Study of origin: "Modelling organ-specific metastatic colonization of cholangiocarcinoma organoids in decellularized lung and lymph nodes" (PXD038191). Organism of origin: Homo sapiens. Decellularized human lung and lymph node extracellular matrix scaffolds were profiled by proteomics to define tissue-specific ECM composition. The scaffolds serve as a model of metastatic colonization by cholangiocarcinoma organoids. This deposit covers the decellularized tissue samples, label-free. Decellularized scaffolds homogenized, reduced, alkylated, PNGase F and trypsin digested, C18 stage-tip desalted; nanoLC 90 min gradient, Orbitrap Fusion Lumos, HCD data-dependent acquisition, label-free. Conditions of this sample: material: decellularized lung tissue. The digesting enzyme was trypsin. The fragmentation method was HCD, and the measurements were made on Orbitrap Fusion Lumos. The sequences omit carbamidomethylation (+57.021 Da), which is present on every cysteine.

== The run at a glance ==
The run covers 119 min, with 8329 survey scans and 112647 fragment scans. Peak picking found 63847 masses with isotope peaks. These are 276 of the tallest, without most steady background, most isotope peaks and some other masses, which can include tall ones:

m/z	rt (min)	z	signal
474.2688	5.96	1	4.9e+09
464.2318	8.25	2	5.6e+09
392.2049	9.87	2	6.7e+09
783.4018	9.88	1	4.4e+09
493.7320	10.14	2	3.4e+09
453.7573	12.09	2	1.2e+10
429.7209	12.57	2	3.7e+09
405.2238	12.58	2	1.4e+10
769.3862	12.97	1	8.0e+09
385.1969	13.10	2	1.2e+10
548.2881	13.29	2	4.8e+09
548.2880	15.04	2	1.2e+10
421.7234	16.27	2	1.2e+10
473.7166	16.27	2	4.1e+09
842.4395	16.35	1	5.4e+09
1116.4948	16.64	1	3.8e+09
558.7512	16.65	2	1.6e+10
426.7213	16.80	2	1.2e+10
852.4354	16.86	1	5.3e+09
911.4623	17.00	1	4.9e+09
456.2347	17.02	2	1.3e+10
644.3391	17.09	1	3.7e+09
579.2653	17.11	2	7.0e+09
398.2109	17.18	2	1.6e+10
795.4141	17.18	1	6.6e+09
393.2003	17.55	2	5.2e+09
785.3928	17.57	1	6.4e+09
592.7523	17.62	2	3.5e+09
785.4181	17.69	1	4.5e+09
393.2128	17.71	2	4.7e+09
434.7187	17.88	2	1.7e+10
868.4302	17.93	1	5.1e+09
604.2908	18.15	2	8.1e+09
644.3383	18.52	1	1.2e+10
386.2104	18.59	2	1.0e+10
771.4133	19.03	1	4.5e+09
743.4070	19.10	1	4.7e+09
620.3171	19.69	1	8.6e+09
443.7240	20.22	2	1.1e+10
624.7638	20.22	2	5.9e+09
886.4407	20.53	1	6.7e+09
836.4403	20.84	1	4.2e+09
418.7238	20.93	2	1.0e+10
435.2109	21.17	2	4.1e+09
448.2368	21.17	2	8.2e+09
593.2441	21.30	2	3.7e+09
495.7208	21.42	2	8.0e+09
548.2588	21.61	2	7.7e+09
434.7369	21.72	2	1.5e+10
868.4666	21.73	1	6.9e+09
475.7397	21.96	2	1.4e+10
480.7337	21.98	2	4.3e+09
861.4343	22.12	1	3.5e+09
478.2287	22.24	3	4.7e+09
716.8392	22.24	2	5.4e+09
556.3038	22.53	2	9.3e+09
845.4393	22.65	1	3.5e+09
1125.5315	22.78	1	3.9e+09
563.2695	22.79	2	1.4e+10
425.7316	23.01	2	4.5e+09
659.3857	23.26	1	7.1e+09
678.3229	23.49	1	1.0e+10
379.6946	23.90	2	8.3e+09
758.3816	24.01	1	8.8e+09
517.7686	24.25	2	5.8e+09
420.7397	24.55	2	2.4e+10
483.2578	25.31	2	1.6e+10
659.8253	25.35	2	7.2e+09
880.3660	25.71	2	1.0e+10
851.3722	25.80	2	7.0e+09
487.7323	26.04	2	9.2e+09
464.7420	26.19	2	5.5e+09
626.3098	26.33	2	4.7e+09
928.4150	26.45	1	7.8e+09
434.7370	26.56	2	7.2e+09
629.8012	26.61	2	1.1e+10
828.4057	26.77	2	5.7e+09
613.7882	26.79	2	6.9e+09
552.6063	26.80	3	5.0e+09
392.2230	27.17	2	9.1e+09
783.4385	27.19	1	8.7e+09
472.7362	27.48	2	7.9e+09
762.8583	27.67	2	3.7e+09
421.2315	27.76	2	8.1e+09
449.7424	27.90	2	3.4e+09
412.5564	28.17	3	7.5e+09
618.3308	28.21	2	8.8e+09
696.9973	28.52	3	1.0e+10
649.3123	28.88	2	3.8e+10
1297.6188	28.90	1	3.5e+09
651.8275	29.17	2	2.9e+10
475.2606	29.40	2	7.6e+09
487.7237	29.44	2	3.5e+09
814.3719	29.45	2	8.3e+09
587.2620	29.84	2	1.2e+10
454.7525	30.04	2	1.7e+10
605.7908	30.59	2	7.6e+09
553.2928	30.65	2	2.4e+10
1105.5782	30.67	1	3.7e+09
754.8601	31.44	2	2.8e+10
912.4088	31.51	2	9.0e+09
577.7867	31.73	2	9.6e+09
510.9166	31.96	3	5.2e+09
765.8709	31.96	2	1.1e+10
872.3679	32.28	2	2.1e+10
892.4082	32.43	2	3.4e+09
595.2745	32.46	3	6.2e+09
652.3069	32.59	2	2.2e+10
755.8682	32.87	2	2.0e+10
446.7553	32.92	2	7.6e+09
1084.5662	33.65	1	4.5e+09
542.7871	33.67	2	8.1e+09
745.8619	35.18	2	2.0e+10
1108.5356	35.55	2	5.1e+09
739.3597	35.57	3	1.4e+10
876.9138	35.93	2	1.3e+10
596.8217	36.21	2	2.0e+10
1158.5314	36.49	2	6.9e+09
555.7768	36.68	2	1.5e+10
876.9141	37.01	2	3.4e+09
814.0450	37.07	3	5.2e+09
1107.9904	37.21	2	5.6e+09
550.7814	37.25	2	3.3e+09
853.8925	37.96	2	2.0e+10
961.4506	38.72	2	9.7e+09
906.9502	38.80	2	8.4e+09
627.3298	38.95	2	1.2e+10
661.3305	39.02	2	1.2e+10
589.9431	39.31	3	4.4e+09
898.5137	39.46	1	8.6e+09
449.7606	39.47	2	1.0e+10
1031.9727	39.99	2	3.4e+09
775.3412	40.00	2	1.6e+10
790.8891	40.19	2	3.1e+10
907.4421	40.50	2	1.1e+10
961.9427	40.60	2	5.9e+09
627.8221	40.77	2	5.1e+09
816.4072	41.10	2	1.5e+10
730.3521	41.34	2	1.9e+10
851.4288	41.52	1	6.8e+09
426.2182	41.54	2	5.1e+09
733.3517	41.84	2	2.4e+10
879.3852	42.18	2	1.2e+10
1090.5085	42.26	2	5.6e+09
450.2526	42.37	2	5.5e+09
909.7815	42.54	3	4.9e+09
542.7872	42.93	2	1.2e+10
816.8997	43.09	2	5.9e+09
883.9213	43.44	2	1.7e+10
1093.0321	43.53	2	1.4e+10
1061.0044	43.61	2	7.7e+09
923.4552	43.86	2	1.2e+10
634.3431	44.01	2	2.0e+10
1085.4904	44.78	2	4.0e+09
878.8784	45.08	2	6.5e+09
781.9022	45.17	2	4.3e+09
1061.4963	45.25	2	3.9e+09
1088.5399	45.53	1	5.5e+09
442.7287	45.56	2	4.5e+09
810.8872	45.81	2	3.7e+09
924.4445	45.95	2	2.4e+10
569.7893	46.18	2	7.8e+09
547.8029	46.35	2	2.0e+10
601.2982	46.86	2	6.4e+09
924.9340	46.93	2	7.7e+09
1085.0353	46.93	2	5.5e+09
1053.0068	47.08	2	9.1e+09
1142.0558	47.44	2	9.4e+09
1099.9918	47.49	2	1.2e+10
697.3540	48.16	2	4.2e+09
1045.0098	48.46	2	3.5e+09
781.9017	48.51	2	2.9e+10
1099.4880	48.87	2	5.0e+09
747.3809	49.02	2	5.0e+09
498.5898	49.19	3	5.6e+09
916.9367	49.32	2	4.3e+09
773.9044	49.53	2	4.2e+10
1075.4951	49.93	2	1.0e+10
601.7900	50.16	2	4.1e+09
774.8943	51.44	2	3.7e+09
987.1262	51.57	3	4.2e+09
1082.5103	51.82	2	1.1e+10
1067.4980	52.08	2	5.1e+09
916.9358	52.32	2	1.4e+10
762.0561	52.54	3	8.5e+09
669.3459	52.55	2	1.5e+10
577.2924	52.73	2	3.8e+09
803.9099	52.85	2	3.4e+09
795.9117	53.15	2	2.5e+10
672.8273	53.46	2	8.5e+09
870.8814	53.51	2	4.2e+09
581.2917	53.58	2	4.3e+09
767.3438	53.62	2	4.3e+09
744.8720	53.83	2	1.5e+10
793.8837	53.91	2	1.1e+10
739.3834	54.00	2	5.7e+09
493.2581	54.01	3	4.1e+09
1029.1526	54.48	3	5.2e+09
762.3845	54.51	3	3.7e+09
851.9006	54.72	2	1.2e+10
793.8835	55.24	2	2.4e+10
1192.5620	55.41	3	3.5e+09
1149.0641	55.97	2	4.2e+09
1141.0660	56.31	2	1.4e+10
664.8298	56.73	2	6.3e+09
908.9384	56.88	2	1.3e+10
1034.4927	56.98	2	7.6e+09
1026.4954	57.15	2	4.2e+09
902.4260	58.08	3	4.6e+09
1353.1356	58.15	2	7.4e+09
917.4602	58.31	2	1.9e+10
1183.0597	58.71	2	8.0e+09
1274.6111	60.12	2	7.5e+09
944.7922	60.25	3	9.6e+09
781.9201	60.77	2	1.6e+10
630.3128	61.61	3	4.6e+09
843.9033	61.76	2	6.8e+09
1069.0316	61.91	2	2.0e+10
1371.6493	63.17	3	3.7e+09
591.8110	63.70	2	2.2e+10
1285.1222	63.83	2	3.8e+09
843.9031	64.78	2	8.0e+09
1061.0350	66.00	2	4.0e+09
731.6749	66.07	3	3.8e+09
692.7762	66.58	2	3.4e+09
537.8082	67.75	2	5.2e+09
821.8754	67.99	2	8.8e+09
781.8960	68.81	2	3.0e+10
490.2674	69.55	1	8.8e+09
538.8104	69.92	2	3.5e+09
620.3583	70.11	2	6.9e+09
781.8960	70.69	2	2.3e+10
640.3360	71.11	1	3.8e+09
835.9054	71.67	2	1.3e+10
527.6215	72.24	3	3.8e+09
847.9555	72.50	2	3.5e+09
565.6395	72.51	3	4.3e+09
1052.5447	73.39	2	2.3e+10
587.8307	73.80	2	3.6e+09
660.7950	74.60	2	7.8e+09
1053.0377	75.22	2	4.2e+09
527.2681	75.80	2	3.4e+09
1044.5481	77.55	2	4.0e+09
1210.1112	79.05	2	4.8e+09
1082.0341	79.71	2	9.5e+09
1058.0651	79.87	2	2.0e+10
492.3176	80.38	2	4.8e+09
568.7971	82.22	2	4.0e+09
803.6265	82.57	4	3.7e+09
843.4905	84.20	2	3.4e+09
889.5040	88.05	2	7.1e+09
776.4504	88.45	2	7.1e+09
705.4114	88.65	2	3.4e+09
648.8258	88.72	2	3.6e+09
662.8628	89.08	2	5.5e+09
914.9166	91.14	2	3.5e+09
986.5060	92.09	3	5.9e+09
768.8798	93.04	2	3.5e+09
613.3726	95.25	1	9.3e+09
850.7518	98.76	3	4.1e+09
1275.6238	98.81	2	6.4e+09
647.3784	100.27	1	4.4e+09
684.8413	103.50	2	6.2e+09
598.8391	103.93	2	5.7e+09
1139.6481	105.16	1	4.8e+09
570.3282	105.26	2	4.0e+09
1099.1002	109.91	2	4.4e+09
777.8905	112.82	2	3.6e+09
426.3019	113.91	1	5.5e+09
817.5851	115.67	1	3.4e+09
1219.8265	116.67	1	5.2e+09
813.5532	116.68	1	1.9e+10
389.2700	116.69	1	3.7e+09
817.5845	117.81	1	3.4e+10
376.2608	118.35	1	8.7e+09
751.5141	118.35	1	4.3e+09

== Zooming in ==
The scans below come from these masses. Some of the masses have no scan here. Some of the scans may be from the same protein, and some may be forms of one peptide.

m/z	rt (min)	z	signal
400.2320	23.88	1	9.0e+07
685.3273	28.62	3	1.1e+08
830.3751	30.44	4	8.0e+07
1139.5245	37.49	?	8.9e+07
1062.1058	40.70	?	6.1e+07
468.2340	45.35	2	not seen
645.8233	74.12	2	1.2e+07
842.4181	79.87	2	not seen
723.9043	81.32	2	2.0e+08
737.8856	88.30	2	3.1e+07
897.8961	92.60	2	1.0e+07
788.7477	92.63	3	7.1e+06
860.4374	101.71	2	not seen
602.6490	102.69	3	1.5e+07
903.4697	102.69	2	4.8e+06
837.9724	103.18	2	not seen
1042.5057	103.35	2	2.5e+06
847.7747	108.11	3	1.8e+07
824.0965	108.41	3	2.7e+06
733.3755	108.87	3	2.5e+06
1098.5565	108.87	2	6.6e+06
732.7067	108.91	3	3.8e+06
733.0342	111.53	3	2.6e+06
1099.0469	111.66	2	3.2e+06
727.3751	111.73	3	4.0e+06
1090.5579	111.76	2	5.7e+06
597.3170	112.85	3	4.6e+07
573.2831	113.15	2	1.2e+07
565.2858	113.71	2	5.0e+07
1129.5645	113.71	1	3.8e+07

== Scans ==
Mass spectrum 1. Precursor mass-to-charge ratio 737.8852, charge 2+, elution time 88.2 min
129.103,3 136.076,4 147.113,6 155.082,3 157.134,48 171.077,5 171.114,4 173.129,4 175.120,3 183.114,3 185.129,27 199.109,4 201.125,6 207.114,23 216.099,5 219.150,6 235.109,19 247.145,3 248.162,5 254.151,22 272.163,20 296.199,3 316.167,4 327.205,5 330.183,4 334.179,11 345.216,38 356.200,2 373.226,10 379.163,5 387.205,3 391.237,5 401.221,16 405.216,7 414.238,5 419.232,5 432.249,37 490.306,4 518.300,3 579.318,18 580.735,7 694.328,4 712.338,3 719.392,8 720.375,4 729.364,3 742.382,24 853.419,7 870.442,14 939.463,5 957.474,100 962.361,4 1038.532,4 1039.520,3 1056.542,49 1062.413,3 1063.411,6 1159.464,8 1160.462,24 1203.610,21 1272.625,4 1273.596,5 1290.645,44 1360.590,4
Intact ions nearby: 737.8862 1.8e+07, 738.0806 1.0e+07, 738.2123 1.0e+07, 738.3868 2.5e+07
Peak identities: y1 +K at 147.113, y2 +T at 248.162, y3 +P at 345.216, y4 +S at 432.249, y5 +F at 579.318, y6 +Y at 742.382, y7 +Q at 870.442, y8 +S at 957.474, y9 +V at 1056.542, y10 +F at 1203.610, y11 +S at 1290.645, b2 +AL at 185.129, b3 +S at 272.163, b4 +F at 419.232, b5 +V at 518.300, y1-H2O at 129.103, y3-H2O at 327.205, y4-H2O at 414.238, y7-NH3 at 853.419, y8-H2O at 939.463, y9-H2O at 1038.532, y9-NH3 at 1039.520, y11-H2O at 1272.625, b3-H2O at 254.151, b4-H2O at 401.221, a2 at 157.134, a4 at 391.237, a5 at 490.306, internal-PT-CO at 171.114, internal-LS-CO at 173.129, internal-LS-H2O at 183.114, internal-PT at 199.109, internal-LS at 201.125, internal-SF-CO at 207.114, internal-SQ at 216.099, internal-FV-CO at 219.150, internal-SF at 235.109, internal-FV at 247.145, internal-SFV-H2O at 316.167, internal-SFV at 334.179, internal-SQY at 379.163, Imm-Y at 136.076
First choice: ALSFVSQYFSPTK (very strong, 99%)
Protein: Collagen alpha-6(VI) chain (COL6A6, A6NMZ7)

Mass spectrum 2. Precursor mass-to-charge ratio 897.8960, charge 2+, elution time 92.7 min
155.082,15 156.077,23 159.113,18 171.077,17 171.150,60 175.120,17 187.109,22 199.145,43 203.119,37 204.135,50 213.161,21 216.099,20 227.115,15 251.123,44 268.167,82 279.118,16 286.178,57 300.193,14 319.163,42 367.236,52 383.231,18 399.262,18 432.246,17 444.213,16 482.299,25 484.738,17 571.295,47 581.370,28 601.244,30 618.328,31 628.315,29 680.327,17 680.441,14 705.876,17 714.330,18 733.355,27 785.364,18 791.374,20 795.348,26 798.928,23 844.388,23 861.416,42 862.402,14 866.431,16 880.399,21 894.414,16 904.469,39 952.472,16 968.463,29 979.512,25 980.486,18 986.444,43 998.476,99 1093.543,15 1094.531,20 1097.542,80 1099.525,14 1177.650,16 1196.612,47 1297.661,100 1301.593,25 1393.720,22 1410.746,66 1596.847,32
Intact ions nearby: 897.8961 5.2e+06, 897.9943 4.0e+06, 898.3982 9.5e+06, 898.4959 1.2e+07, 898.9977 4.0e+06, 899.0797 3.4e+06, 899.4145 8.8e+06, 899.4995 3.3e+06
Peak identities: y1 +H at 156.077, y2 +A at 227.115, y5 +DQM at 601.244, y6 +I at 714.330, y7 +A at 785.364, y9 +SN at 986.444, y10 +I at 1099.525, y12 +SD at 1301.593, b2 +FM at 279.118, a2 at 251.123
First choice: FMSQSDISNAIDQMAH (strong, 90%)
Protein: Collagen alpha-6(VI) chain (COL6A6, A6NMZ7)

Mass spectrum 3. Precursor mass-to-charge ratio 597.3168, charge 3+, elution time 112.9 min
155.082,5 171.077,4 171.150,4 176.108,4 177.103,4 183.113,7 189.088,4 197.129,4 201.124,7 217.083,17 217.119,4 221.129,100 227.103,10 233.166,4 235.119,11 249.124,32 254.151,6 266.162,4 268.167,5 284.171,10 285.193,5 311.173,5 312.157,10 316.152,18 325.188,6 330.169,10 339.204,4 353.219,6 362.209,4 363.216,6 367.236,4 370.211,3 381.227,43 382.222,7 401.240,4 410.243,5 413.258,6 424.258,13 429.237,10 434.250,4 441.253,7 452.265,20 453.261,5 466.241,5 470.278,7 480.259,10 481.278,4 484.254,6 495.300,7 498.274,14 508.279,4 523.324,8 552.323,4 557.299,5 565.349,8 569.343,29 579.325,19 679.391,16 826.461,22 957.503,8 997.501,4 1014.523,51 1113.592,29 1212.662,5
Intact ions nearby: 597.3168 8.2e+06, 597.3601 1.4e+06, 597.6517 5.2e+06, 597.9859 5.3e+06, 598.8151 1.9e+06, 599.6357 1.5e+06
Peak identities: y2 +HK at 284.171, y3 +P at 381.227, y4 +A at 452.265, y5 +I at 565.349, y6 +N at 679.391, y7 +F at 826.461, y8 +M at 957.503, y9 +G at 1014.523, y10 +V at 1113.592, y10++ at 557.299, y11 +V at 1212.662, b2 +TF at 249.124, b3 +L at 362.209, y2-H2O at 266.162, y3-H2O at 363.216, y4-H2O at 434.250, y9-NH3 at 997.501, a2 at 221.129, internal-LS-H2O at 183.113, internal-SE-CO at 189.088, internal-LS at 201.124, internal-SE at 217.083, internal-PH at 235.119, internal-LSE-H2O at 312.157, internal-SEV at 316.152, internal-LSE at 330.169, internal-LSEV at 429.237
First choice: TFLSEVVGMFNIAPHK (very strong, 99%)
Protein: Collagen alpha-6(VI) chain (COL6A6, A6NMZ7)

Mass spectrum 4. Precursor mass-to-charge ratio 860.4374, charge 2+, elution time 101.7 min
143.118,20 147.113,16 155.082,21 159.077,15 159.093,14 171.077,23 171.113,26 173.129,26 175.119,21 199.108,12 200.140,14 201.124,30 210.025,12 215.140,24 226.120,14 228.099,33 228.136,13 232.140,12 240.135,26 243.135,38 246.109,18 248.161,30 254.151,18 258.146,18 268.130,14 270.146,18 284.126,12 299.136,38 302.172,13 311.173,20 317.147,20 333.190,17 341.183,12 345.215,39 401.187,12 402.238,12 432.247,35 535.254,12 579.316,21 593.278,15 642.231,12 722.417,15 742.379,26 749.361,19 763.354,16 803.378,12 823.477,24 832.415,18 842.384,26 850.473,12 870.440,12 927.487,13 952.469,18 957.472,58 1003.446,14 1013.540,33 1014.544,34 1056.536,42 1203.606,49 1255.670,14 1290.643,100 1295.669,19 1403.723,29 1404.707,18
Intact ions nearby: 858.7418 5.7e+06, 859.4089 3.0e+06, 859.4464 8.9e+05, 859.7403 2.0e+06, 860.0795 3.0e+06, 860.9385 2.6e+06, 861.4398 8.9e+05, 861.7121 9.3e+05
Compared with scan 1, the neutral mass is about 245.10 Da heavier. The peaks in common include scan 1's y4, y5, y6, y7, y8, y9, y10 and y11.
Peak identities: y1 +K at 147.113, y2 +T at 248.161, y3 +P at 345.215, y4 +S at 432.247, y5 +F at 579.316, y6 +Y at 742.379, y7 +Q at 870.440, y8 +S at 957.472, y9 +V at 1056.536, y10 +F at 1203.606, y11 +S at 1290.643, y12 +L at 1403.723, b2 +TG at 159.077, b3 +S at 246.109, b4 +A at 317.147, b3-H2O at 228.099, b4-H2O at 299.136, b9-H2O at 832.415, internal-PT-CO at 171.113, internal-LS-CO at 173.129, internal-PT at 199.108, internal-LS at 201.124
First choice: TGSALSFVSQYFSPTK (very strong, 99%)
Protein: Collagen alpha-6(VI) chain (COL6A6, A6NMZ7)

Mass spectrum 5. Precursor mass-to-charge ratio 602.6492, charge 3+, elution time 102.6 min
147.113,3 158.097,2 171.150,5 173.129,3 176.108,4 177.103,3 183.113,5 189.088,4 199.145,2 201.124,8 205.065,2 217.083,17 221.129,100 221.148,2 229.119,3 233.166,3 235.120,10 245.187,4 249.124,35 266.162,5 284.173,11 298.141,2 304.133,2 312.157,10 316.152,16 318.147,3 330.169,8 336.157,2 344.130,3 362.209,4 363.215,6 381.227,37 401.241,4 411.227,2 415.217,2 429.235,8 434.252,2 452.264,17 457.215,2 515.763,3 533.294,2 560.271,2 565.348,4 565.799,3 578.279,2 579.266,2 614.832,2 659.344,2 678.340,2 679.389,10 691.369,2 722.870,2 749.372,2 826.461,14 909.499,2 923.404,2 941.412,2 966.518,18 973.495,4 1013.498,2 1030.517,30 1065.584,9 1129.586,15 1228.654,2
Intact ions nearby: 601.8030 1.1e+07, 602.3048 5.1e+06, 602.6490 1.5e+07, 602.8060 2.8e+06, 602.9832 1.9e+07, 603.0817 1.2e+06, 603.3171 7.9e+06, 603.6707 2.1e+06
Relative to scan 3, the neutral mass is about 16.00 Da heavier. Recurring here: scan 3's b2, b3, y2, y3, y4, y5, y6 and y7. Moved by the same mass: that scan's y8 to 973.495, y9 to 1030.517, y10 to 1129.586, y11 to 1228.654.
Peak identities: y1 +K at 147.113, y2 +H at 284.173, y3 +P at 381.227, y4 +A at 452.264, y5 +I at 565.348, y6 +N at 679.389, y7 +F at 826.461, y8 +M(+15.99) at 973.495, y9 +G at 1030.517, y9++ at 515.763, y10 +V at 1129.586, y11 +V at 1228.654, y11++ at 614.832, y13++ +SE at 722.870, b2 +TF at 249.124, b3 +L at 362.209, b5 +SE at 578.279, y2-H2O at 266.162, y3-H2O at 363.215, y4-H2O at 434.252, y8-CH4SO at 909.499, y9-CH4SO at 966.518, y9-NH3 at 1013.498, y10-CH4SO at 1065.584, b5-H2O at 560.271, b6-H2O at 659.344, a2 at 221.129, internal-VV-CO at 171.150, internal-LS-CO at 173.129, internal-LS-H2O at 183.113, internal-SE-CO at 189.088, internal-VV at 199.145, internal-LS at 201.124, internal-GM(+15.99) at 205.065, internal-SE at 217.083, internal-EV at 229.119, internal-PH at 235.120, internal-SEV-H2O at 298.141, internal-VGM(+15.99) at 304.133, internal-LSE-H2O at 312.157, internal-SEV at 316.152, internal-LSE at 330.169, internal-SEVV at 415.217, internal-LSEV at 429.235
First choice: TFLSEVVGM(+15.99)FNIAPHK (very strong, 99%)
Protein: Collagen alpha-6(VI) chain (COL6A6, A6NMZ7)

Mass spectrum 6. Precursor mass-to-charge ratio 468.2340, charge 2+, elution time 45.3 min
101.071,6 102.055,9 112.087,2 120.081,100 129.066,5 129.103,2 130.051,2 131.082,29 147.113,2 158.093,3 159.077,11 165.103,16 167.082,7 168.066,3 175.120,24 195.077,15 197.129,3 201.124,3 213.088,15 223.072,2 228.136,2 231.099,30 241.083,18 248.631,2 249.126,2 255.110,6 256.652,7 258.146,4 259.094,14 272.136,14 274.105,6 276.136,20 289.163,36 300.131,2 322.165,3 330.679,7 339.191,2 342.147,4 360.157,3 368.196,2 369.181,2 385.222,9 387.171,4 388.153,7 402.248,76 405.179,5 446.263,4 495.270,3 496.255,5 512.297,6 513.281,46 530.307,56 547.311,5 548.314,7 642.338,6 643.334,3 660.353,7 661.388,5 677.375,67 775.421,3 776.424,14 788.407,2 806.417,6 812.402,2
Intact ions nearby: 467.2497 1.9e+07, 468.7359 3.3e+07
Peak identities: y1 +R at 175.120, y2 +N at 289.163, y3 +L at 402.248, y4 +Q at 530.307, y5 +F at 677.375, y5++ at 339.191, y6 +E at 806.417, b2 +EE at 259.094, y1-NH3 at 158.093, y2-NH3 at 272.136, y3-NH3 at 385.222, y4-H2O at 512.297, y4-NH3 at 513.281, y5-NH3 at 660.353, y5-NH3++ at 330.679, y6-H2O at 788.407, b2-H2O at 241.083, b3-H2O at 388.153, a1 at 102.055, a2 at 231.099, internal-LN at 228.136, internal-FQ at 276.136, internal-EFQ at 405.179, Imm-Q at 101.071, Imm-R-NH3 at 112.087, Imm-F at 120.081
First choice: EEFQLNR (very strong, 99%)
Protein: Collagen alpha-6(VI) chain (COL6A6, A6NMZ7) (or a close relative)

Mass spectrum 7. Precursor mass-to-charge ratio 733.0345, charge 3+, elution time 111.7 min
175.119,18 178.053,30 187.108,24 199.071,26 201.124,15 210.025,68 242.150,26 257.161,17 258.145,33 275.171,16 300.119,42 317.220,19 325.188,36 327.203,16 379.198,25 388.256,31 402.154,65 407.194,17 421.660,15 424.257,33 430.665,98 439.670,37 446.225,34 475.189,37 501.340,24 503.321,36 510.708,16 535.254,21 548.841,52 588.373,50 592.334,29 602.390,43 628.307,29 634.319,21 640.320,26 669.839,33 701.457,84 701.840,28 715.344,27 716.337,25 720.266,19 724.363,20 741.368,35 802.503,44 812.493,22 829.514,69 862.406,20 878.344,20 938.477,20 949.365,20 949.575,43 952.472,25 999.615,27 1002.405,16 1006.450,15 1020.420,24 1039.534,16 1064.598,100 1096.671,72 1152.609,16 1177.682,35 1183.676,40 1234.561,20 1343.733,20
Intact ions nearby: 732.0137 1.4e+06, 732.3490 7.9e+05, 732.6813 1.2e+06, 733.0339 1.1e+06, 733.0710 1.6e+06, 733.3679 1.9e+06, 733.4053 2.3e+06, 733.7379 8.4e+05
Peak identities: y2 +QK at 275.171, y3 +L at 388.256, y4 +L at 501.340, y5 +S at 588.373, y6 +L at 701.457, y7 +T at 802.503, y8 +F at 949.575, y9 +N(+0.98) at 1064.598, y10 +L at 1177.682, b7 at 720.266, b9 +TG at 878.344, b10 +A at 949.365, b11 +A at 1020.420, y2-H2O at 257.161, y2-NH3 at 258.145, b11-H2O at 1002.405
First choice: QM(+15.99)GGNTN(+0.98)TGAALN(+0.98)FTLSLLQK (weak, 50%); alternatively QM(+15.99)GGN(+0.98)TNTGAALN(+0.98)FTLSLLQK (very weak, 35%); alternatively Q(+0.98)M(+15.99)GGNTNTGAALN(+0.98)FTLSLLQK (very weak, 10%)
Protein: Collagen alpha-6(VI) chain (COL6A6, A6NMZ7)

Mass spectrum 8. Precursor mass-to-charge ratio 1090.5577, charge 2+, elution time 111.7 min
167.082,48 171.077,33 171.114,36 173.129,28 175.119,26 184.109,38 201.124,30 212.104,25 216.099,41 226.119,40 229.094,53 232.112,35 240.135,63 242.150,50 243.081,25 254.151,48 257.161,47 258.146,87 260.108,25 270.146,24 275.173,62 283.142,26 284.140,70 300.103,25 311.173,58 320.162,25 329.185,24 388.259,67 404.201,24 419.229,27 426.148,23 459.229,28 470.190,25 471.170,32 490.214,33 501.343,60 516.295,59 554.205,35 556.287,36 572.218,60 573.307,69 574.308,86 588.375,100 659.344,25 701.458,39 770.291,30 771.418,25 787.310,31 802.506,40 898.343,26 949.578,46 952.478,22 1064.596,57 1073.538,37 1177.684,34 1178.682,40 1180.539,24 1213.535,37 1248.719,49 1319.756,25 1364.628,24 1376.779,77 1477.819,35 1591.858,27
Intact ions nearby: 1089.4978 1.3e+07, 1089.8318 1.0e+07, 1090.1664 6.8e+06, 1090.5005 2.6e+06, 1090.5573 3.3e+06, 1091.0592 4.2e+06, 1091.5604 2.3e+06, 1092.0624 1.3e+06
Peak identities: y2 +QK at 275.173, y3 +L at 388.259, y4 +L at 501.343, y5 +S at 588.375, y6 +L at 701.458, y7 +T at 802.506, y8 +F at 949.578, y9 +N(+0.98) at 1064.596, y10 +L at 1177.684, y11 +A at 1248.719, y12 +A at 1319.756, y13 +G at 1376.779, y14 +T at 1477.819, y15 +N at 1591.858, b2 +QM at 260.108, y2-H2O at 257.161, y2-NH3 at 258.146, y19-NH3++ at 952.478, b2-NH3 at 243.081, b3-NH3 at 300.103, b5-H2O at 470.190, b5-NH3 at 471.170, b6-NH3 at 572.218, b8-NH3 at 787.310, b13-H2O at 1213.535, a2 at 232.112, internal-LS-CO at 173.129, internal-LS at 201.124, internal-NT at 216.099, internal-GGN at 229.094, internal-LQ at 242.150, y10 13C at 1178.682
First choice: QMGGNTNTGAALN(+0.98)FTLSLLQK (very strong, 99%)
Protein: Collagen alpha-6(VI) chain (COL6A6, A6NMZ7)

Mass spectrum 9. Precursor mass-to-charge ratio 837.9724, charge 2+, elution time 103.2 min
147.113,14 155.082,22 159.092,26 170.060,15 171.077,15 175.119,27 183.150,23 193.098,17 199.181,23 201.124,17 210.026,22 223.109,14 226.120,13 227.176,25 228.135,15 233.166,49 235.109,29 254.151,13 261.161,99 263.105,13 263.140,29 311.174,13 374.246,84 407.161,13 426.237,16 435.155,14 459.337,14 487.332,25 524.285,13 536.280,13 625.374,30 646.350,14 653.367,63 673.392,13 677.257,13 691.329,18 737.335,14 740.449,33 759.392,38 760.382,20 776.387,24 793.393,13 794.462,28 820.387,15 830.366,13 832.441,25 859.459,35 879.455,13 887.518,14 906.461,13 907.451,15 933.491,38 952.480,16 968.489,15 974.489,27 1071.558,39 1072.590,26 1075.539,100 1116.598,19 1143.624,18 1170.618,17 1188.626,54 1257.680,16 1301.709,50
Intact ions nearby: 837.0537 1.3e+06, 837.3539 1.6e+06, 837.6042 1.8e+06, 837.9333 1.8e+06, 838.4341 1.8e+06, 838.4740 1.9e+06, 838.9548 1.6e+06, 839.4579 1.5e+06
Peak identities: y1 +K at 147.113, y6 at 673.392, y8 +GE at 859.459, y9 +D at 974.489, y10 +T at 1075.539, y11 +I at 1188.626, y12 +L at 1301.709, b2 +FL at 261.161, b3 +I at 374.246, b4 +L at 487.332, y11-H2O at 1170.618, a2 at 233.166, a4 at 459.337
First choice: FLILITDGEAQDIVK (very strong, 99%)
Protein: Collagen alpha-6(VI) chain (COL6A6, A6NMZ7)

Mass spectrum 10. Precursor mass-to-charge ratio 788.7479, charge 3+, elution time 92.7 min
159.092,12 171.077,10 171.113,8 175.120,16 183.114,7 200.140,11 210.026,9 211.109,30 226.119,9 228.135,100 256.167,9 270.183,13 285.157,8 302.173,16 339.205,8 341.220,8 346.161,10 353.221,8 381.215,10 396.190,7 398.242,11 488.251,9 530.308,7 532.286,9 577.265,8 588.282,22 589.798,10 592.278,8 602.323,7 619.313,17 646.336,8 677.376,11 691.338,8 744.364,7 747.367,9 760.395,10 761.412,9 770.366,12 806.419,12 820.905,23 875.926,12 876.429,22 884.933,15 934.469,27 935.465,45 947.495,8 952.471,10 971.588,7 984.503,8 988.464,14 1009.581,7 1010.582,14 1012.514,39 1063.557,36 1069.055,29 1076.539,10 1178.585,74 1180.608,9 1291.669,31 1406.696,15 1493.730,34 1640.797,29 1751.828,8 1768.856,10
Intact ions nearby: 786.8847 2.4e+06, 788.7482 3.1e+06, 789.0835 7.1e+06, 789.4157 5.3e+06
Relative to scan 6, this peptide measures about 1428.77 Da heavier. Recurring here: that scan's y1, y4, y5 and y6.
Peak identities: y1 +R at 175.120, y4 +QLN at 530.308, y5 +F at 677.376, y6 +E at 806.419, y7 +E at 935.465, y8 +K at 1063.557, y8++ at 532.286, y9 +N(+0.98) at 1178.585, y9++ at 589.798, y10 +I at 1291.669, y10++ at 646.336, y11 +D at 1406.696, y12 +S at 1493.730, y12++ at 747.367, y13 +F at 1640.797, y13++ at 820.905, y14 +Q at 1768.856, y14++ at 884.933, y15++ +V at 934.469, y17++ +GV at 1012.514, y18++ +I at 1069.055, b2 +VQ at 228.135, b3 +I at 341.220, b4 +G at 398.242, y14-NH3 at 1751.828, y14-H2O++ at 875.926, b2-NH3 at 211.109, b4-NH3 at 381.215, a2 at 200.140, internal-IG at 171.113, internal-GVV at 256.167, internal-IGV at 270.183, y14-H2O++ 13C at 876.429
First choice: VQIGVVQFSDIN(+0.98)KEEFQLNR (very strong, 99%)
Protein: Collagen alpha-6(VI) chain (COL6A6, A6NMZ7)

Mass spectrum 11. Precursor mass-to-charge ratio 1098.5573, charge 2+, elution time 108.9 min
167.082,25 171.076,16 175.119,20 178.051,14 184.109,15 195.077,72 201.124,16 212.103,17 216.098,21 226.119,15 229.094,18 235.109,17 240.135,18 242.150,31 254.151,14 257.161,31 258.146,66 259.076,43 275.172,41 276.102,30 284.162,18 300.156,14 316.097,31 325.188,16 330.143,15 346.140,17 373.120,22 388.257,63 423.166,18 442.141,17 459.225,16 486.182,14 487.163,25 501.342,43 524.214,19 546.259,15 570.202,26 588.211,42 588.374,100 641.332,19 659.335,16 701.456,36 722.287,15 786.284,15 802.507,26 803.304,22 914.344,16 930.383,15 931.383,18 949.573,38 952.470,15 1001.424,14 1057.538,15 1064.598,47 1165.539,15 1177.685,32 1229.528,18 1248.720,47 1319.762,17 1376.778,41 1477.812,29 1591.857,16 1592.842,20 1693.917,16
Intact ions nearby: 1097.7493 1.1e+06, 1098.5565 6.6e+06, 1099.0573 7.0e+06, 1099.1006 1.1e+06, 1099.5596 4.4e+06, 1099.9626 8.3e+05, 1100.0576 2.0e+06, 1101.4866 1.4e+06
Compared with scan 8, this peptide measures about 16.00 Da heavier. Recurring here: scan 8's y8, y9, y10, y11, y12, y13, y14 and y15. Shifted by that mass: scan 8's b2 to 276.102.
Peak identities: y2 +QK at 275.172, y3 +L at 388.257, y4 +L at 501.342, y5 +S at 588.374, y6 +L at 701.456, y7 +T at 802.507, y8 +F at 949.573, y9 +N(+0.98) at 1064.598, y10 +L at 1177.685, y11 +A at 1248.720, y12 +A at 1319.762, y13 +G at 1376.778, y14 +T at 1477.812, y15 +N at 1591.857, b2 +QM(+15.99) at 276.102, y2-H2O at 257.161, y2-NH3 at 258.146, b2-CH4SO at 212.103, b2-NH3 at 259.076, b3-NH3 at 316.097, b4-NH3 at 373.120, b5-H2O at 486.182, b5-NH3 at 487.163, b6-NH3 at 588.211, b8-NH3 at 803.304, b10-H2O at 930.383, b11-H2O at 1001.424, b13-H2O at 1229.528, internal-LS at 201.124, internal-NT at 216.098, internal-GGN at 229.094, internal-LQ at 242.150, internal-ALN(+0.98) at 300.156, internal-NTN at 330.143, b10-H2O 13C at 931.383
First choice: QM(+15.99)GGNTNTGAALN(+0.98)FTLSLLQK (very strong, 99%)
Protein: Collagen alpha-6(VI) chain (COL6A6, A6NMZ7)

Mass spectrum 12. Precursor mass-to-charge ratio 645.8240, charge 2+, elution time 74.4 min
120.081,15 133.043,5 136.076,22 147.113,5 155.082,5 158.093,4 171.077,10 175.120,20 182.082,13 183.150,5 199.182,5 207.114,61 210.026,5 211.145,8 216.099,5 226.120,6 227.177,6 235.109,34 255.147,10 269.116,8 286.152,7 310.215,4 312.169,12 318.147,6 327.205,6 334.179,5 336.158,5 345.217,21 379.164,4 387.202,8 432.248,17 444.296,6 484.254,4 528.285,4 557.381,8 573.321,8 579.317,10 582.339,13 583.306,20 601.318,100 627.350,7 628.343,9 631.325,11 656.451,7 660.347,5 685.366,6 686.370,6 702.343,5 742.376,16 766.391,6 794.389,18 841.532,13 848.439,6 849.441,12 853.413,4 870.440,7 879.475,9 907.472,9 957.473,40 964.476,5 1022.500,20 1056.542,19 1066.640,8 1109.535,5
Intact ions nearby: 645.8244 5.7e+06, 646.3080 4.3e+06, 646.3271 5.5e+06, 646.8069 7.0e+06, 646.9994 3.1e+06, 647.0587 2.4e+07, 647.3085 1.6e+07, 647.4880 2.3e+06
Against scan 1, the neutral mass is about 184.12 Da lighter. The peaks in common include scan 1's y1, y3, y4, y5, y6, y7, y8 and y9. Shifted by that mass: that scan's b4 to 235.109 (b2 here), b5 to 334.179 (b3 here).
Peak identities: y1 +K at 147.113, y3 +PT at 345.217, y4 +S at 432.248, y5 +F at 579.317, y6 +Y at 742.376, y7 +Q at 870.440, y8 +S at 957.473, y9 +V at 1056.542, b2 +SF at 235.109, b3 +V at 334.179, y3-H2O at 327.205, y7-NH3 at 853.413, a2 at 207.114, internal-SQY at 379.164, Imm-F at 120.081, Imm-Y at 136.076
First choice: SFVSQYFSPTK (very strong, 99%)
Protein: Collagen alpha-6(VI) chain (COL6A6, A6NMZ7)

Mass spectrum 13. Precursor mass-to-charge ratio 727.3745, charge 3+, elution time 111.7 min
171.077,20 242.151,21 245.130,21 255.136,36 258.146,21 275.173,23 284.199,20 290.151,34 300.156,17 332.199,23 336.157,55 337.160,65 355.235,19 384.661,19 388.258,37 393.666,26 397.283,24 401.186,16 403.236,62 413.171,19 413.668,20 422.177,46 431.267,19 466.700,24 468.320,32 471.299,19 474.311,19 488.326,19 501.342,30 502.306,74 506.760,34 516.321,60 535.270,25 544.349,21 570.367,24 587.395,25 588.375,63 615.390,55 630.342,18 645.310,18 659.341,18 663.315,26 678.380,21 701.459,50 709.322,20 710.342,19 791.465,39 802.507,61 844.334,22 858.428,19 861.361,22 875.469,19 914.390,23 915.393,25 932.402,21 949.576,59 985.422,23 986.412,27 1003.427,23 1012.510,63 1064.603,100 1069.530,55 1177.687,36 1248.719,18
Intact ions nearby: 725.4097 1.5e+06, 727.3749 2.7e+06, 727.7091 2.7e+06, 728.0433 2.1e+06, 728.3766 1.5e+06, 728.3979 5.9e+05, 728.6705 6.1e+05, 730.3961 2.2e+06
The same neutral mass as scan 8, at another charge and at about the same time. The peaks in common include that scan's y4, y5, y6, y7, y8, y9, y10 and y11.
Peak identities: y2 +QK at 275.173, y3 +L at 388.258, y4 +L at 501.342, y5 +S at 588.375, y6 +L at 701.459, y7 +T at 802.507, y8 +F at 949.576, y9 +N(+0.98) at 1064.603, y10 +L at 1177.687, y11 +A at 1248.719, b9 at 861.361, b10 +A at 932.402, b11 +A at 1003.427, y2-NH3 at 258.146, y5-H2O at 570.367, b9-NH3 at 844.334, b10-H2O at 914.390, b11-H2O at 985.422, b11-NH3 at 986.412, internal-ALN(+0.98) at 300.156, internal-LLQ at 355.235, b10-H2O 13C at 915.393
First choice: QMGGNTNTGAALN(+0.98)FTLSLLQK (very strong, 99%)
Protein: Collagen alpha-6(VI) chain (COL6A6, A6NMZ7)

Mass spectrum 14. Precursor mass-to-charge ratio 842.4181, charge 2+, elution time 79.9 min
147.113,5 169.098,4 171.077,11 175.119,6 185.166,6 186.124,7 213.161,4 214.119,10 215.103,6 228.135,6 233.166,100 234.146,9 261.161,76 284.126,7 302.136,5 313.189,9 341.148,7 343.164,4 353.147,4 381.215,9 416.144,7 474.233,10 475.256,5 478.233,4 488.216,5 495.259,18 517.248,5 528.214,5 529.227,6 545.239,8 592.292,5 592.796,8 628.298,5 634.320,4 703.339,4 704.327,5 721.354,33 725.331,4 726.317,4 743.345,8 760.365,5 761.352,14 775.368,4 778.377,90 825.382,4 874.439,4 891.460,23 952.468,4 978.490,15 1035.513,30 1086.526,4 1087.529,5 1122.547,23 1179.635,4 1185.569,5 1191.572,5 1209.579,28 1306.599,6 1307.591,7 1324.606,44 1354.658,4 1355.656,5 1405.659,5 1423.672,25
Peak identities: y1 +K at 147.113, y2 +S at 234.146, y3 +F at 381.215, y4 +N at 495.259, y6 +PE at 721.354, y7 +G at 778.377, y8 +I at 891.460, y9 +S at 978.490, y10 +G at 1035.513, y11 +S at 1122.547, y12 +S at 1209.579, y13 +D at 1324.606, y14 +V at 1423.672, b2 +FL at 261.161, b4 +VD at 475.256, y4-NH3 at 478.233, y6-H2O at 703.339, y6-NH3 at 704.327, y7-H2O at 760.365, y7-NH3 at 761.352, y8-NH3 at 874.439, y12-H2O at 1191.572, y13-H2O at 1306.599, y13-NH3 at 1307.591, y14-H2O at 1405.659, b8-H2O at 775.368, a2 at 233.166, internal-LV-CO at 185.166, internal-LV at 213.161, internal-VD at 215.103, internal-GPE at 284.126, internal-VDS at 302.136, internal-PEN at 341.148, internal-PENF at 488.216
First choice: FLVDSSGSIGPENFSK (very strong, 99%)
Protein: Collagen alpha-6(VI) chain (COL6A6, A6NMZ7)

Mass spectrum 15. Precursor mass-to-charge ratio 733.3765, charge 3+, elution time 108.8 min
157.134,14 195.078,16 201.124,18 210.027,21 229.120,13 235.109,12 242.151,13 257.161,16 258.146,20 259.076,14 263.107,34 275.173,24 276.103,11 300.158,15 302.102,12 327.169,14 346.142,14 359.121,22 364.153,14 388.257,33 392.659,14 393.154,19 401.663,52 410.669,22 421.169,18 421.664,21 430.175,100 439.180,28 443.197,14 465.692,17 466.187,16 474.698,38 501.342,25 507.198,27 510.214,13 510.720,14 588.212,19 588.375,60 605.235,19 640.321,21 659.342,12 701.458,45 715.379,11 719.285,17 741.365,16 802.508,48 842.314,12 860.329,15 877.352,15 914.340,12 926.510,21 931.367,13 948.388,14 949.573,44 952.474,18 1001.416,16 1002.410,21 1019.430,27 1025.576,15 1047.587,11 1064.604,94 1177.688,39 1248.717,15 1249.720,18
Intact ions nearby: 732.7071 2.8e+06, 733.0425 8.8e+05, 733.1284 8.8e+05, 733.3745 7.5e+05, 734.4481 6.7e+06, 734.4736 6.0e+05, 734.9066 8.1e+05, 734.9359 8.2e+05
Peak identities: y2 +QK at 275.173, y3 +L at 388.257, y4 +L at 501.342, y5 +S at 588.375, y6 +L at 701.458, y7 +T at 802.508, y8 +F at 949.573, y9 +N(+0.98) at 1064.604, y10 +L at 1177.688, y11 +A at 1248.717, b2 +QM(+15.99) at 276.103, b6 at 605.235, b7 +N at 719.285, b9 +TG at 877.352, b10 +A at 948.388, b11 +A at 1019.430, y2-H2O at 257.161, y2-NH3 at 258.146, y9-NH3 at 1047.587, b2-NH3 at 259.076, b6-NH3 at 588.212, b9-NH3 at 860.329, b10-NH3 at 931.367, b11-H2O at 1001.416, internal-LS at 201.124, internal-LN(+0.98) at 229.120, internal-LQ at 242.151, internal-ALN(+0.98) at 300.158, internal-N(+0.98)FT-H2O at 346.142, internal-N(+0.98)FT at 364.153, b11-H2O 13C at 1002.410, y11 13C at 1249.720
First choice: QM(+15.99)GGNTNTGAALN(+0.98)FTLSLLQK selected as M+2 (strong, 90%)
Protein: Collagen alpha-6(VI) chain (COL6A6, A6NMZ7)

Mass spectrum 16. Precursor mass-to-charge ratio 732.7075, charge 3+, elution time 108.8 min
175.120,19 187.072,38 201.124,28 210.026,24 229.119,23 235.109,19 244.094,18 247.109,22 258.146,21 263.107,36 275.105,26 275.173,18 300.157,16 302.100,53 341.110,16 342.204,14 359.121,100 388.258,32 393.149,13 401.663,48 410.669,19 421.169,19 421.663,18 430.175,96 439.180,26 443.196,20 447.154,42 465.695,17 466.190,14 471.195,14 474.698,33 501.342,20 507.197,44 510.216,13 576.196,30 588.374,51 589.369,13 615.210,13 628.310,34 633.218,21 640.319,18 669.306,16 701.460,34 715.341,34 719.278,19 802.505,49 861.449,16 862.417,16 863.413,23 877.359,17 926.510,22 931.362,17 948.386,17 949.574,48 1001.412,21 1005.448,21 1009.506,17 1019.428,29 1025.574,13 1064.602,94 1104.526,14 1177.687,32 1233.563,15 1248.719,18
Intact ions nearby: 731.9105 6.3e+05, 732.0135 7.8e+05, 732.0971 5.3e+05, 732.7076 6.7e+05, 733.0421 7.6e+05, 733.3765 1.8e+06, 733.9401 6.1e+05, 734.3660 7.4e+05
Same neutral mass as scan 11, at another charge and at about the same time. The peaks in common include that scan's y4, y5, y6, y7, y8, y9, y10 and y11.
Peak identities: y2 +QK at 275.173, y3 +L at 388.258, y4 +L at 501.342, y5 +S at 588.374, y6 +L at 701.460, y7 +T at 802.505, y8 +F at 949.574, y9 +N(+0.98) at 1064.602, y10 +L at 1177.687, y11 +A at 1248.719, b7 at 719.278, b9 +TG at 877.359, b10 +A at 948.386, b11 +A at 1019.428, y2-NH3 at 258.146, b10-NH3 at 931.362, b11-H2O at 1001.412, internal-ALN(+0.98) at 300.157
First choice: QM(+15.99)GGNTNTGAALN(+0.98)FTLSLLQK (very strong, 99%)
Protein: Collagen alpha-6(VI) chain (COL6A6, A6NMZ7)

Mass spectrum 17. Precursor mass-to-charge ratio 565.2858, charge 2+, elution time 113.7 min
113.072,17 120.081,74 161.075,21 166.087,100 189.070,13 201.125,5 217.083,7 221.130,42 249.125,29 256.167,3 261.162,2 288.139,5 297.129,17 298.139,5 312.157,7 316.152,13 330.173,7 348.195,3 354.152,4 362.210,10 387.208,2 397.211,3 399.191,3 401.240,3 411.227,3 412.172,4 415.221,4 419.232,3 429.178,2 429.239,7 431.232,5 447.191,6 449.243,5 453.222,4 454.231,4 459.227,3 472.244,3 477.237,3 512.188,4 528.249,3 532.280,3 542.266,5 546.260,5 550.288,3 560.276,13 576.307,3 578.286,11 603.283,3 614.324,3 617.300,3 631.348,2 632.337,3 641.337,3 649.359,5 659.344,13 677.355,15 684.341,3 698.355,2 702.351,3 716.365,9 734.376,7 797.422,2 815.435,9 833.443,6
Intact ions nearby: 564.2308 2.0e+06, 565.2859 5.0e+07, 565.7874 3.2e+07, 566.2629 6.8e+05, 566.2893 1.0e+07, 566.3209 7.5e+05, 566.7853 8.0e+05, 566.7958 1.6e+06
Compared with scan 3, this peptide measures about 660.37 Da lighter. Shared peaks include scan 3's b2 and b3. Shifted by that mass: that scan's y7 to 166.087 (y1 here), y8 to 297.129 (y2 here), y9 to 354.152 (y3 here), y10 to 453.222 (y4 here).
Peak identities: y1 +F at 166.087, y2 +M at 297.129, y3 +G at 354.152, y4 +V at 453.222, b2 +TF at 249.125, b3 +L at 362.210, b4 +S at 449.243, b5 +E at 578.286, b6 +V at 677.355, b8 +VG at 833.443, b4-H2O at 431.232, b5-H2O at 560.276, b6-H2O at 659.344, b8-H2O at 815.435, a2 at 221.130, a5 at 550.288, a6 at 649.359, internal-GM-CO at 161.075, internal-GM at 189.070, internal-LS at 201.125, internal-SE at 217.083, internal-VVG at 256.167, internal-FL at 261.162, internal-VGM at 288.139, internal-SEV-H2O at 298.139, internal-SEV at 316.152, internal-FLS at 348.195, internal-VVGM at 387.208, internal-SEVV at 415.221, internal-LSEV at 429.239, internal-FLSE at 477.237, Imm-F at 120.081
First choice: TFLSEVVGMF (very strong, 99%)
Protein: Collagen alpha-6(VI) chain (COL6A6, A6NMZ7)

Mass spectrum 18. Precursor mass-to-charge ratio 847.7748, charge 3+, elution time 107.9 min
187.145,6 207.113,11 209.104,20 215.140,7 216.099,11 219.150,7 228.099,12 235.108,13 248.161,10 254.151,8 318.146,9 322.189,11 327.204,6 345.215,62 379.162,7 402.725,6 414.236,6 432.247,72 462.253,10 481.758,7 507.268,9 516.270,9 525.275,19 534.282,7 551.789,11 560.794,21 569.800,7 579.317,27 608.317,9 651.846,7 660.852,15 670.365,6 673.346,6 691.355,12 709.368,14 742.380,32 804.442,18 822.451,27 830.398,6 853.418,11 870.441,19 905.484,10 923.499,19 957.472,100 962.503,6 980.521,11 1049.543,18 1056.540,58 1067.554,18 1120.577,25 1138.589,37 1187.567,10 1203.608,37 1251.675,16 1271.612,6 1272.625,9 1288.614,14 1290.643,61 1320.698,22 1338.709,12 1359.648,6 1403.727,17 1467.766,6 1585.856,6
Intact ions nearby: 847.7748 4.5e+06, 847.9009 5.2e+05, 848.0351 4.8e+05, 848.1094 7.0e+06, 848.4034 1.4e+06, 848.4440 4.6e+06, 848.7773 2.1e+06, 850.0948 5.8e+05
Relative to scan 4, this peptide measures about 821.44 Da heavier. Shared peaks include that scan's y5, y6, y7, y8, y9, y10, y11 and y12. Shifted by that mass: that scan's b2 to 980.521 (b10 here), b3 to 1067.554 (b11 here), b4 to 1138.589 (b12 here).
Peak identities: y2 +TK at 248.161, y3 +P at 345.215, y4 +S at 432.247, y5 +F at 579.317, y6 +Y at 742.380, y7 +Q at 870.441, y8 +S at 957.472, y9 +V at 1056.540, y10 +F at 1203.608, y11 +S at 1290.643, y12 +L at 1403.727, b2 +AH at 209.104, b3 +I at 322.189, b5 +GQ at 507.268, b6 +T at 608.317, b7 +T at 709.368, b8 +L at 822.451, b9 +T at 923.499, b9++ at 462.253, b10 +G at 980.521, b11 +S at 1067.554, b11++ at 534.282, b12 +A at 1138.589, b12++ at 569.800, b13 +L at 1251.675, b14 +S at 1338.709, y3-H2O at 327.204, y4-H2O at 414.236, y7-NH3 at 853.418, y11-H2O at 1272.625, b7-H2O at 691.355, b8-H2O at 804.442, b8-H2O++ at 402.725, b9-H2O at 905.484, b10-H2O at 962.503, b10-H2O++ at 481.758, b11-H2O at 1049.543, b11-H2O++ at 525.275, b12-H2O at 1120.577, b12-H2O++ at 560.794, b14-H2O at 1320.698, b14-H2O++ at 660.852, b15-H2O at 1467.766, internal-TL-CO at 187.145, internal-SF-CO at 207.113, internal-TL at 215.140, internal-SQ at 216.099, internal-SF at 235.108, internal-SQY at 379.162
First choice: AHIGQTTLTGSALSFVSQYFSPTK (very strong, 99%)
Protein: Collagen alpha-6(VI) chain (COL6A6, A6NMZ7)

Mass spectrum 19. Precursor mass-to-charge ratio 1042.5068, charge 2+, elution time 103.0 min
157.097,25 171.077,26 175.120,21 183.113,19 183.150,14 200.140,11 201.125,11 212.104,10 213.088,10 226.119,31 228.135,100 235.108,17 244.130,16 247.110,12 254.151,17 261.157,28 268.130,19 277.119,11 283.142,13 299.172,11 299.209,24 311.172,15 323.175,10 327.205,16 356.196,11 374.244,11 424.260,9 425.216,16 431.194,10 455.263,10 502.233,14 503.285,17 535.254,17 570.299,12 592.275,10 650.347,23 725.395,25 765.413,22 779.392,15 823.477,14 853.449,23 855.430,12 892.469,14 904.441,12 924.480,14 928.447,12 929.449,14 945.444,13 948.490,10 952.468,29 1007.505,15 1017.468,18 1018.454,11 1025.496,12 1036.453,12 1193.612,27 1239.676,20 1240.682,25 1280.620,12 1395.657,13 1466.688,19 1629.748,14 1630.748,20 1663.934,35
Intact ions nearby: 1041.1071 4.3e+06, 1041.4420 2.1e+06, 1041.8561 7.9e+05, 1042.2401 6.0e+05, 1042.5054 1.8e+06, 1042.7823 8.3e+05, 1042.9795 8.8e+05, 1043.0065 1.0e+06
Peak identities: y2 +NK at 261.157, y3 +I at 374.244, y4 +E at 503.285, y5 +F at 650.347, y6 +E at 779.392, y7 +L at 892.469, y8 +D at 1007.505, y10 +SW at 1280.620, y11 +D at 1395.657, y12 +A at 1466.688, y13 +Y at 1629.748, b2 +VG at 157.097, b3 +A at 228.135, b4 +V at 327.205, b5 +Q at 455.263, y2-NH3 at 244.130, a3 at 200.140, a4 at 299.209, internal-AVQ at 299.172, internal-GAVQ at 356.196, internal-SWDL at 502.233, y13 13C at 1630.748
First choice: VGAVQYADSWDLEFEINK (very strong, 99%)
Protein: Collagen alpha-6(VI) chain (COL6A6, A6NMZ7)

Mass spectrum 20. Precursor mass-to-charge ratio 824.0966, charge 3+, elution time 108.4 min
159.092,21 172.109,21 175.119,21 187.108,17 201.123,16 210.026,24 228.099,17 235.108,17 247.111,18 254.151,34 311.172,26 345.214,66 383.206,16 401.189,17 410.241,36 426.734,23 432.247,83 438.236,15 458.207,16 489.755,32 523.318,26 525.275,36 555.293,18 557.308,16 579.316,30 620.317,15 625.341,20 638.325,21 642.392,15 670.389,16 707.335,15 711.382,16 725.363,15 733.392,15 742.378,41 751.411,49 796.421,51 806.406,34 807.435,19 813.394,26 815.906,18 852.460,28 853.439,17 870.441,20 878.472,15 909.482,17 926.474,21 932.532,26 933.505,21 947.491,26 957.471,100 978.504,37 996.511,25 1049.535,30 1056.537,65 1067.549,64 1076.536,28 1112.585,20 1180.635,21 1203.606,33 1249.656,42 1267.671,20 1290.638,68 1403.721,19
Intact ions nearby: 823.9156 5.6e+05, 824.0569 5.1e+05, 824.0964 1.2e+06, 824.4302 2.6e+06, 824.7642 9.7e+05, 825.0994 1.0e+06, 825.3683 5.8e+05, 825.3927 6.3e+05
Relative to scan 18, this peptide measures about 71.03 Da lighter. Shared peaks include that scan's y5, y6, y7, y8, y9, y10, y11 and y12. Shifted by that mass, divided by the ion's charge: scan 18's b7 to 638.325 (b6 here), b8 to 751.411 (b7 here), b9 to 852.460 (b8 here), b9++ to 426.734 (b8++ here), b10 to 909.482 (b9 here).
Peak identities: y3 +PTK at 345.214, y4 +S at 432.247, y5 +F at 579.316, y6 +Y at 742.378, y7 +Q at 870.441, y8 +S at 957.471, y9 +V at 1056.537, y10 +F at 1203.606, y11 +S at 1290.638, y12 +L at 1403.721, b6 at 638.325, b7 +L at 751.411, b8 +T at 852.460, b8++ at 426.734, b9 +G at 909.482, b10 +S at 996.511, b11 +A at 1067.549, b12 +L at 1180.635, b13 +S at 1267.671, b6-H2O at 620.317, b10-H2O at 978.504, b10-H2O++ at 489.755, b11-H2O at 1049.535, b11-H2O++ at 525.275, b13-H2O at 1249.656, internal-VS at 187.108, internal-LS at 201.123, internal-SF at 235.108
First choice: HIGQTTLTGSALSFVSQYFSPTK (very strong, 99%)
Protein: Collagen alpha-6(VI) chain (COL6A6, A6NMZ7)

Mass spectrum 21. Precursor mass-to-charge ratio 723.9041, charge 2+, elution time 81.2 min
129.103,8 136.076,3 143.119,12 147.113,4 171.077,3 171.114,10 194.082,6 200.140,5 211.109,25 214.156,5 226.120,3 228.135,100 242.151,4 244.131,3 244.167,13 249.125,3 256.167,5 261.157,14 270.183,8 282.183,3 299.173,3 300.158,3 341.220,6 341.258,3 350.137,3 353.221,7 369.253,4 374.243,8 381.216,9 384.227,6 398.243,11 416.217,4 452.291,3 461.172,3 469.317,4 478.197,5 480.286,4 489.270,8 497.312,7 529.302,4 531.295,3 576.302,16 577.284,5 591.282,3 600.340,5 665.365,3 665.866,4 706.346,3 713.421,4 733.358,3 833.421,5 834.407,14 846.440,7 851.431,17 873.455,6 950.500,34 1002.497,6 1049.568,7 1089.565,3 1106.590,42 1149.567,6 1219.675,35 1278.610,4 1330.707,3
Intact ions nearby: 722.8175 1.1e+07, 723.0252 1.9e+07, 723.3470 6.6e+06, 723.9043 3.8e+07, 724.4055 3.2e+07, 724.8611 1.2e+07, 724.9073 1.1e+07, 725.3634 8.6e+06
Relative to scan 10, the neutral mass is about 917.43 Da lighter. The peaks in common include that scan's b2, b3 and b4. Moved by the same mass: scan 10's y9 to 261.157 (y2 here), y10 to 374.243 (y3 here), y11 to 489.270 (y4 here), y12 to 576.302 (y5 here), y14 to 851.431 (y7 here).
Peak identities: y1 +K at 147.113, y2 +N at 261.157, y3 +I at 374.243, y4 +D at 489.270, y5 +S at 576.302, y7 +QF at 851.431, y8 +V at 950.500, y9 +V at 1049.568, y10 +G at 1106.590, y11 +I at 1219.675, b2 +VQ at 228.135, b3 +I at 341.220, b4 +G at 398.243, b5 +V at 497.312, y1-H2O at 129.103, y2-NH3 at 244.131, y6-NH3 at 706.346, y7-H2O at 833.421, y7-NH3 at 834.407, y10-NH3 at 1089.565, y12-NH3 at 1330.707, y12-H2O++ at 665.365, b2-NH3 at 211.109, b4-NH3 at 381.216, b5-NH3 at 480.286, a2 at 200.140, a5 at 469.317, internal-IG-CO at 143.119, internal-IG at 171.114, internal-QI-CO at 214.156, internal-QI at 242.151, internal-GVV at 256.167, internal-IGV at 270.183, internal-QIG at 299.173, internal-FSD at 350.137, internal-IGVV at 369.253, internal-GVVQ at 384.227, internal-QFSD at 478.197, y12-H2O++ 13C at 665.866
First choice: VQIGVVQFSDINK (very strong, 99%)
Protein: Collagen alpha-6(VI) chain (COL6A6, A6NMZ7)

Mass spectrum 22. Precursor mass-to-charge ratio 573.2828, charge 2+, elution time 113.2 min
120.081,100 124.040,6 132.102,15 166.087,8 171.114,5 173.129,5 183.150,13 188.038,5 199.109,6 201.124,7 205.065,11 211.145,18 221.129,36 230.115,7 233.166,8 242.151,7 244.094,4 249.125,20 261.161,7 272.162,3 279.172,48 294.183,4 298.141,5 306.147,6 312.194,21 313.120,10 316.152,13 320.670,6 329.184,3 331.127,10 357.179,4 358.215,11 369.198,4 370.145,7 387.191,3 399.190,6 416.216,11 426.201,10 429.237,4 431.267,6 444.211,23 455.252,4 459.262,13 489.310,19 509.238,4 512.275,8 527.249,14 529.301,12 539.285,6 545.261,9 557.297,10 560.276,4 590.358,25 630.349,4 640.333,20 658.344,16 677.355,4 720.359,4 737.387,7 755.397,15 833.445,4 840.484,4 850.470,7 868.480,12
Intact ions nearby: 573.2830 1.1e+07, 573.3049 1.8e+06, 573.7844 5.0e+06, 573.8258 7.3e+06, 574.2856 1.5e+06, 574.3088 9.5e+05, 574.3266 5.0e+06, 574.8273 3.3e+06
Against scan 17, the neutral mass is about 15.99 Da heavier. The peaks in common include that scan's b2, b6, b8 and y1. Moved by the same mass: that scan's y2 to 313.120, y3 to 370.145.
Peak identities: y1 +F at 166.087, y2 +M(+15.99) at 313.120, y3 +G at 370.145, b2 +TF at 249.125, b6 at 677.355, b8 +VG at 833.445, y3-CH4SO at 306.147, y7-CH4SO at 720.359, b5-H2O at 560.276, a2 at 221.129, internal-SEV-H2O at 298.141, internal-SEV at 316.152, internal-LSEV at 429.237, Imm-F at 120.081
First choice: TFLSEVVGM(+15.99)F (moderate, 65%)
Protein: Collagen alpha-6(VI) chain (COL6A6, A6NMZ7), if the peptide is right

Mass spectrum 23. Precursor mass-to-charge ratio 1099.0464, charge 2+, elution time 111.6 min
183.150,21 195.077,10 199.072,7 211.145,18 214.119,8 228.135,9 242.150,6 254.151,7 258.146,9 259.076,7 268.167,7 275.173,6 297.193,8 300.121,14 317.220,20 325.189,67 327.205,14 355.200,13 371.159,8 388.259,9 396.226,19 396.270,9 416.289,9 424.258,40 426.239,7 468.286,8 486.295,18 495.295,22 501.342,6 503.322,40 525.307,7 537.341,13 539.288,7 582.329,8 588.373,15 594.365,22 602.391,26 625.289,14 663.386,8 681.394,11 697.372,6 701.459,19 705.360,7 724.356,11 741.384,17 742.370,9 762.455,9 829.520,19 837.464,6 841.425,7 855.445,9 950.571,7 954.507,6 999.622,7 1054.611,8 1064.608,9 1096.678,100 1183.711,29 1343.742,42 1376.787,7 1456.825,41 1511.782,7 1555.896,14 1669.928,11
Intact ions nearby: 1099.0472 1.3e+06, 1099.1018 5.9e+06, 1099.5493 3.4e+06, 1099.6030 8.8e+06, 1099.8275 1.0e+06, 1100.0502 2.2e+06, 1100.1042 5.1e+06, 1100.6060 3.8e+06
Peak identities: y2 +QK at 275.173, y3 +L at 388.259, y4 +L at 501.342, y5 +S at 588.373, y6 +L at 701.459, y9 +N(+0.98)FT at 1064.608, y13 at 1376.787, y2-NH3 at 258.146, b2-NH3 at 259.076
First choice: QM(+15.99)GGNTN(+0.98)TGAALN(+0.98)FTLSLLQK (very weak, 35%); alternatively QM(+15.99)GGN(+0.98)TNTGAALN(+0.98)FTLSLLQK (very weak, 35%); alternatively Q(+0.98)M(+15.99)GGNTNTGAALN(+0.98)FTLSLLQK (very weak, 20%)
Protein: Collagen alpha-6(VI) chain (COL6A6, A6NMZ7)

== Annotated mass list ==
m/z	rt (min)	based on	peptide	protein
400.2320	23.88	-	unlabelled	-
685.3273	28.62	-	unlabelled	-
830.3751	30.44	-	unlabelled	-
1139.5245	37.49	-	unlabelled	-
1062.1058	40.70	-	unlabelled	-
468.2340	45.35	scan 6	EEFQLNR	COL6A6 (or a close relative)
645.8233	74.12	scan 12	SFVSQYFSPTK	COL6A6
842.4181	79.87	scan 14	FLVDSSGSIGPENFSK	COL6A6
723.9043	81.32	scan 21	VQIGVVQFSDINK	COL6A6
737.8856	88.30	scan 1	ALSFVSQYFSPTK	COL6A6
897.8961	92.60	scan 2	FMSQSDISNAIDQMAH	COL6A6
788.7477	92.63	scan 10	VQIGVVQFSDIN(+0.98)KEEFQLNR	COL6A6
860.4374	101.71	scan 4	TGSALSFVSQYFSPTK	COL6A6
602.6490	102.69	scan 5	TFLSEVVGM(+15.99)FNIAPHK	COL6A6
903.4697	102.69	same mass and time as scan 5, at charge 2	TFLSEVVGM(+15.99)FNIAPHK	COL6A6
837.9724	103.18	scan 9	FLILITDGEAQDIVK	COL6A6
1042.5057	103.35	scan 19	VGAVQYADSWDLEFEINK	COL6A6
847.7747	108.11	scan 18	AHIGQTTLTGSALSFVSQYFSPTK	COL6A6
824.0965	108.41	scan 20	HIGQTTLTGSALSFVSQYFSPTK	COL6A6
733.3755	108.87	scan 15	QM(+15.99)GGNTNTGAALN(+0.98)FTLSLLQK selected as M+2	COL6A6
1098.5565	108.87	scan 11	QM(+15.99)GGNTNTGAALN(+0.98)FTLSLLQK	COL6A6
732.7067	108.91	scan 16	QM(+15.99)GGNTNTGAALN(+0.98)FTLSLLQK	COL6A6
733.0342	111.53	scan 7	QM(+15.99)GGNTN(+0.98)TGAALN(+0.98)FTLSLLQK (site uncertain)	COL6A6
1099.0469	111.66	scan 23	QM(+15.99)GGNTN(+0.98)TGAALN(+0.98)FTLSLLQK (site uncertain)	COL6A6
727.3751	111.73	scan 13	QMGGNTNTGAALN(+0.98)FTLSLLQK	COL6A6
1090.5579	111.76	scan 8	QMGGNTNTGAALN(+0.98)FTLSLLQK	COL6A6
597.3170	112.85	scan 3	TFLSEVVGMFNIAPHK	COL6A6
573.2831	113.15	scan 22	TFLSEVVGM(+15.99)F (uncertain)	COL6A6, if the peptide is right
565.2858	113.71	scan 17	TFLSEVVGMF	COL6A6
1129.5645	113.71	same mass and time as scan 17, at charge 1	TFLSEVVGMF	COL6A6

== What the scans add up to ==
- Scans 1, 2, 3, 4, 5, 6, 7, 8, 9, 10, 11, 12, 13, 14, 15, 16, 17, 18, 19, 20, 21 and 23: 15 peptides of Collagen alpha-6(VI) chain (COL6A6, A6NMZ7). These scans cover residues 457-472, 475-492, 508-528, 625-640, 659-716 and 725-739 of its 2263 residues. 1 of the peptides could also come from a close relative. Scan 22 may belong here too.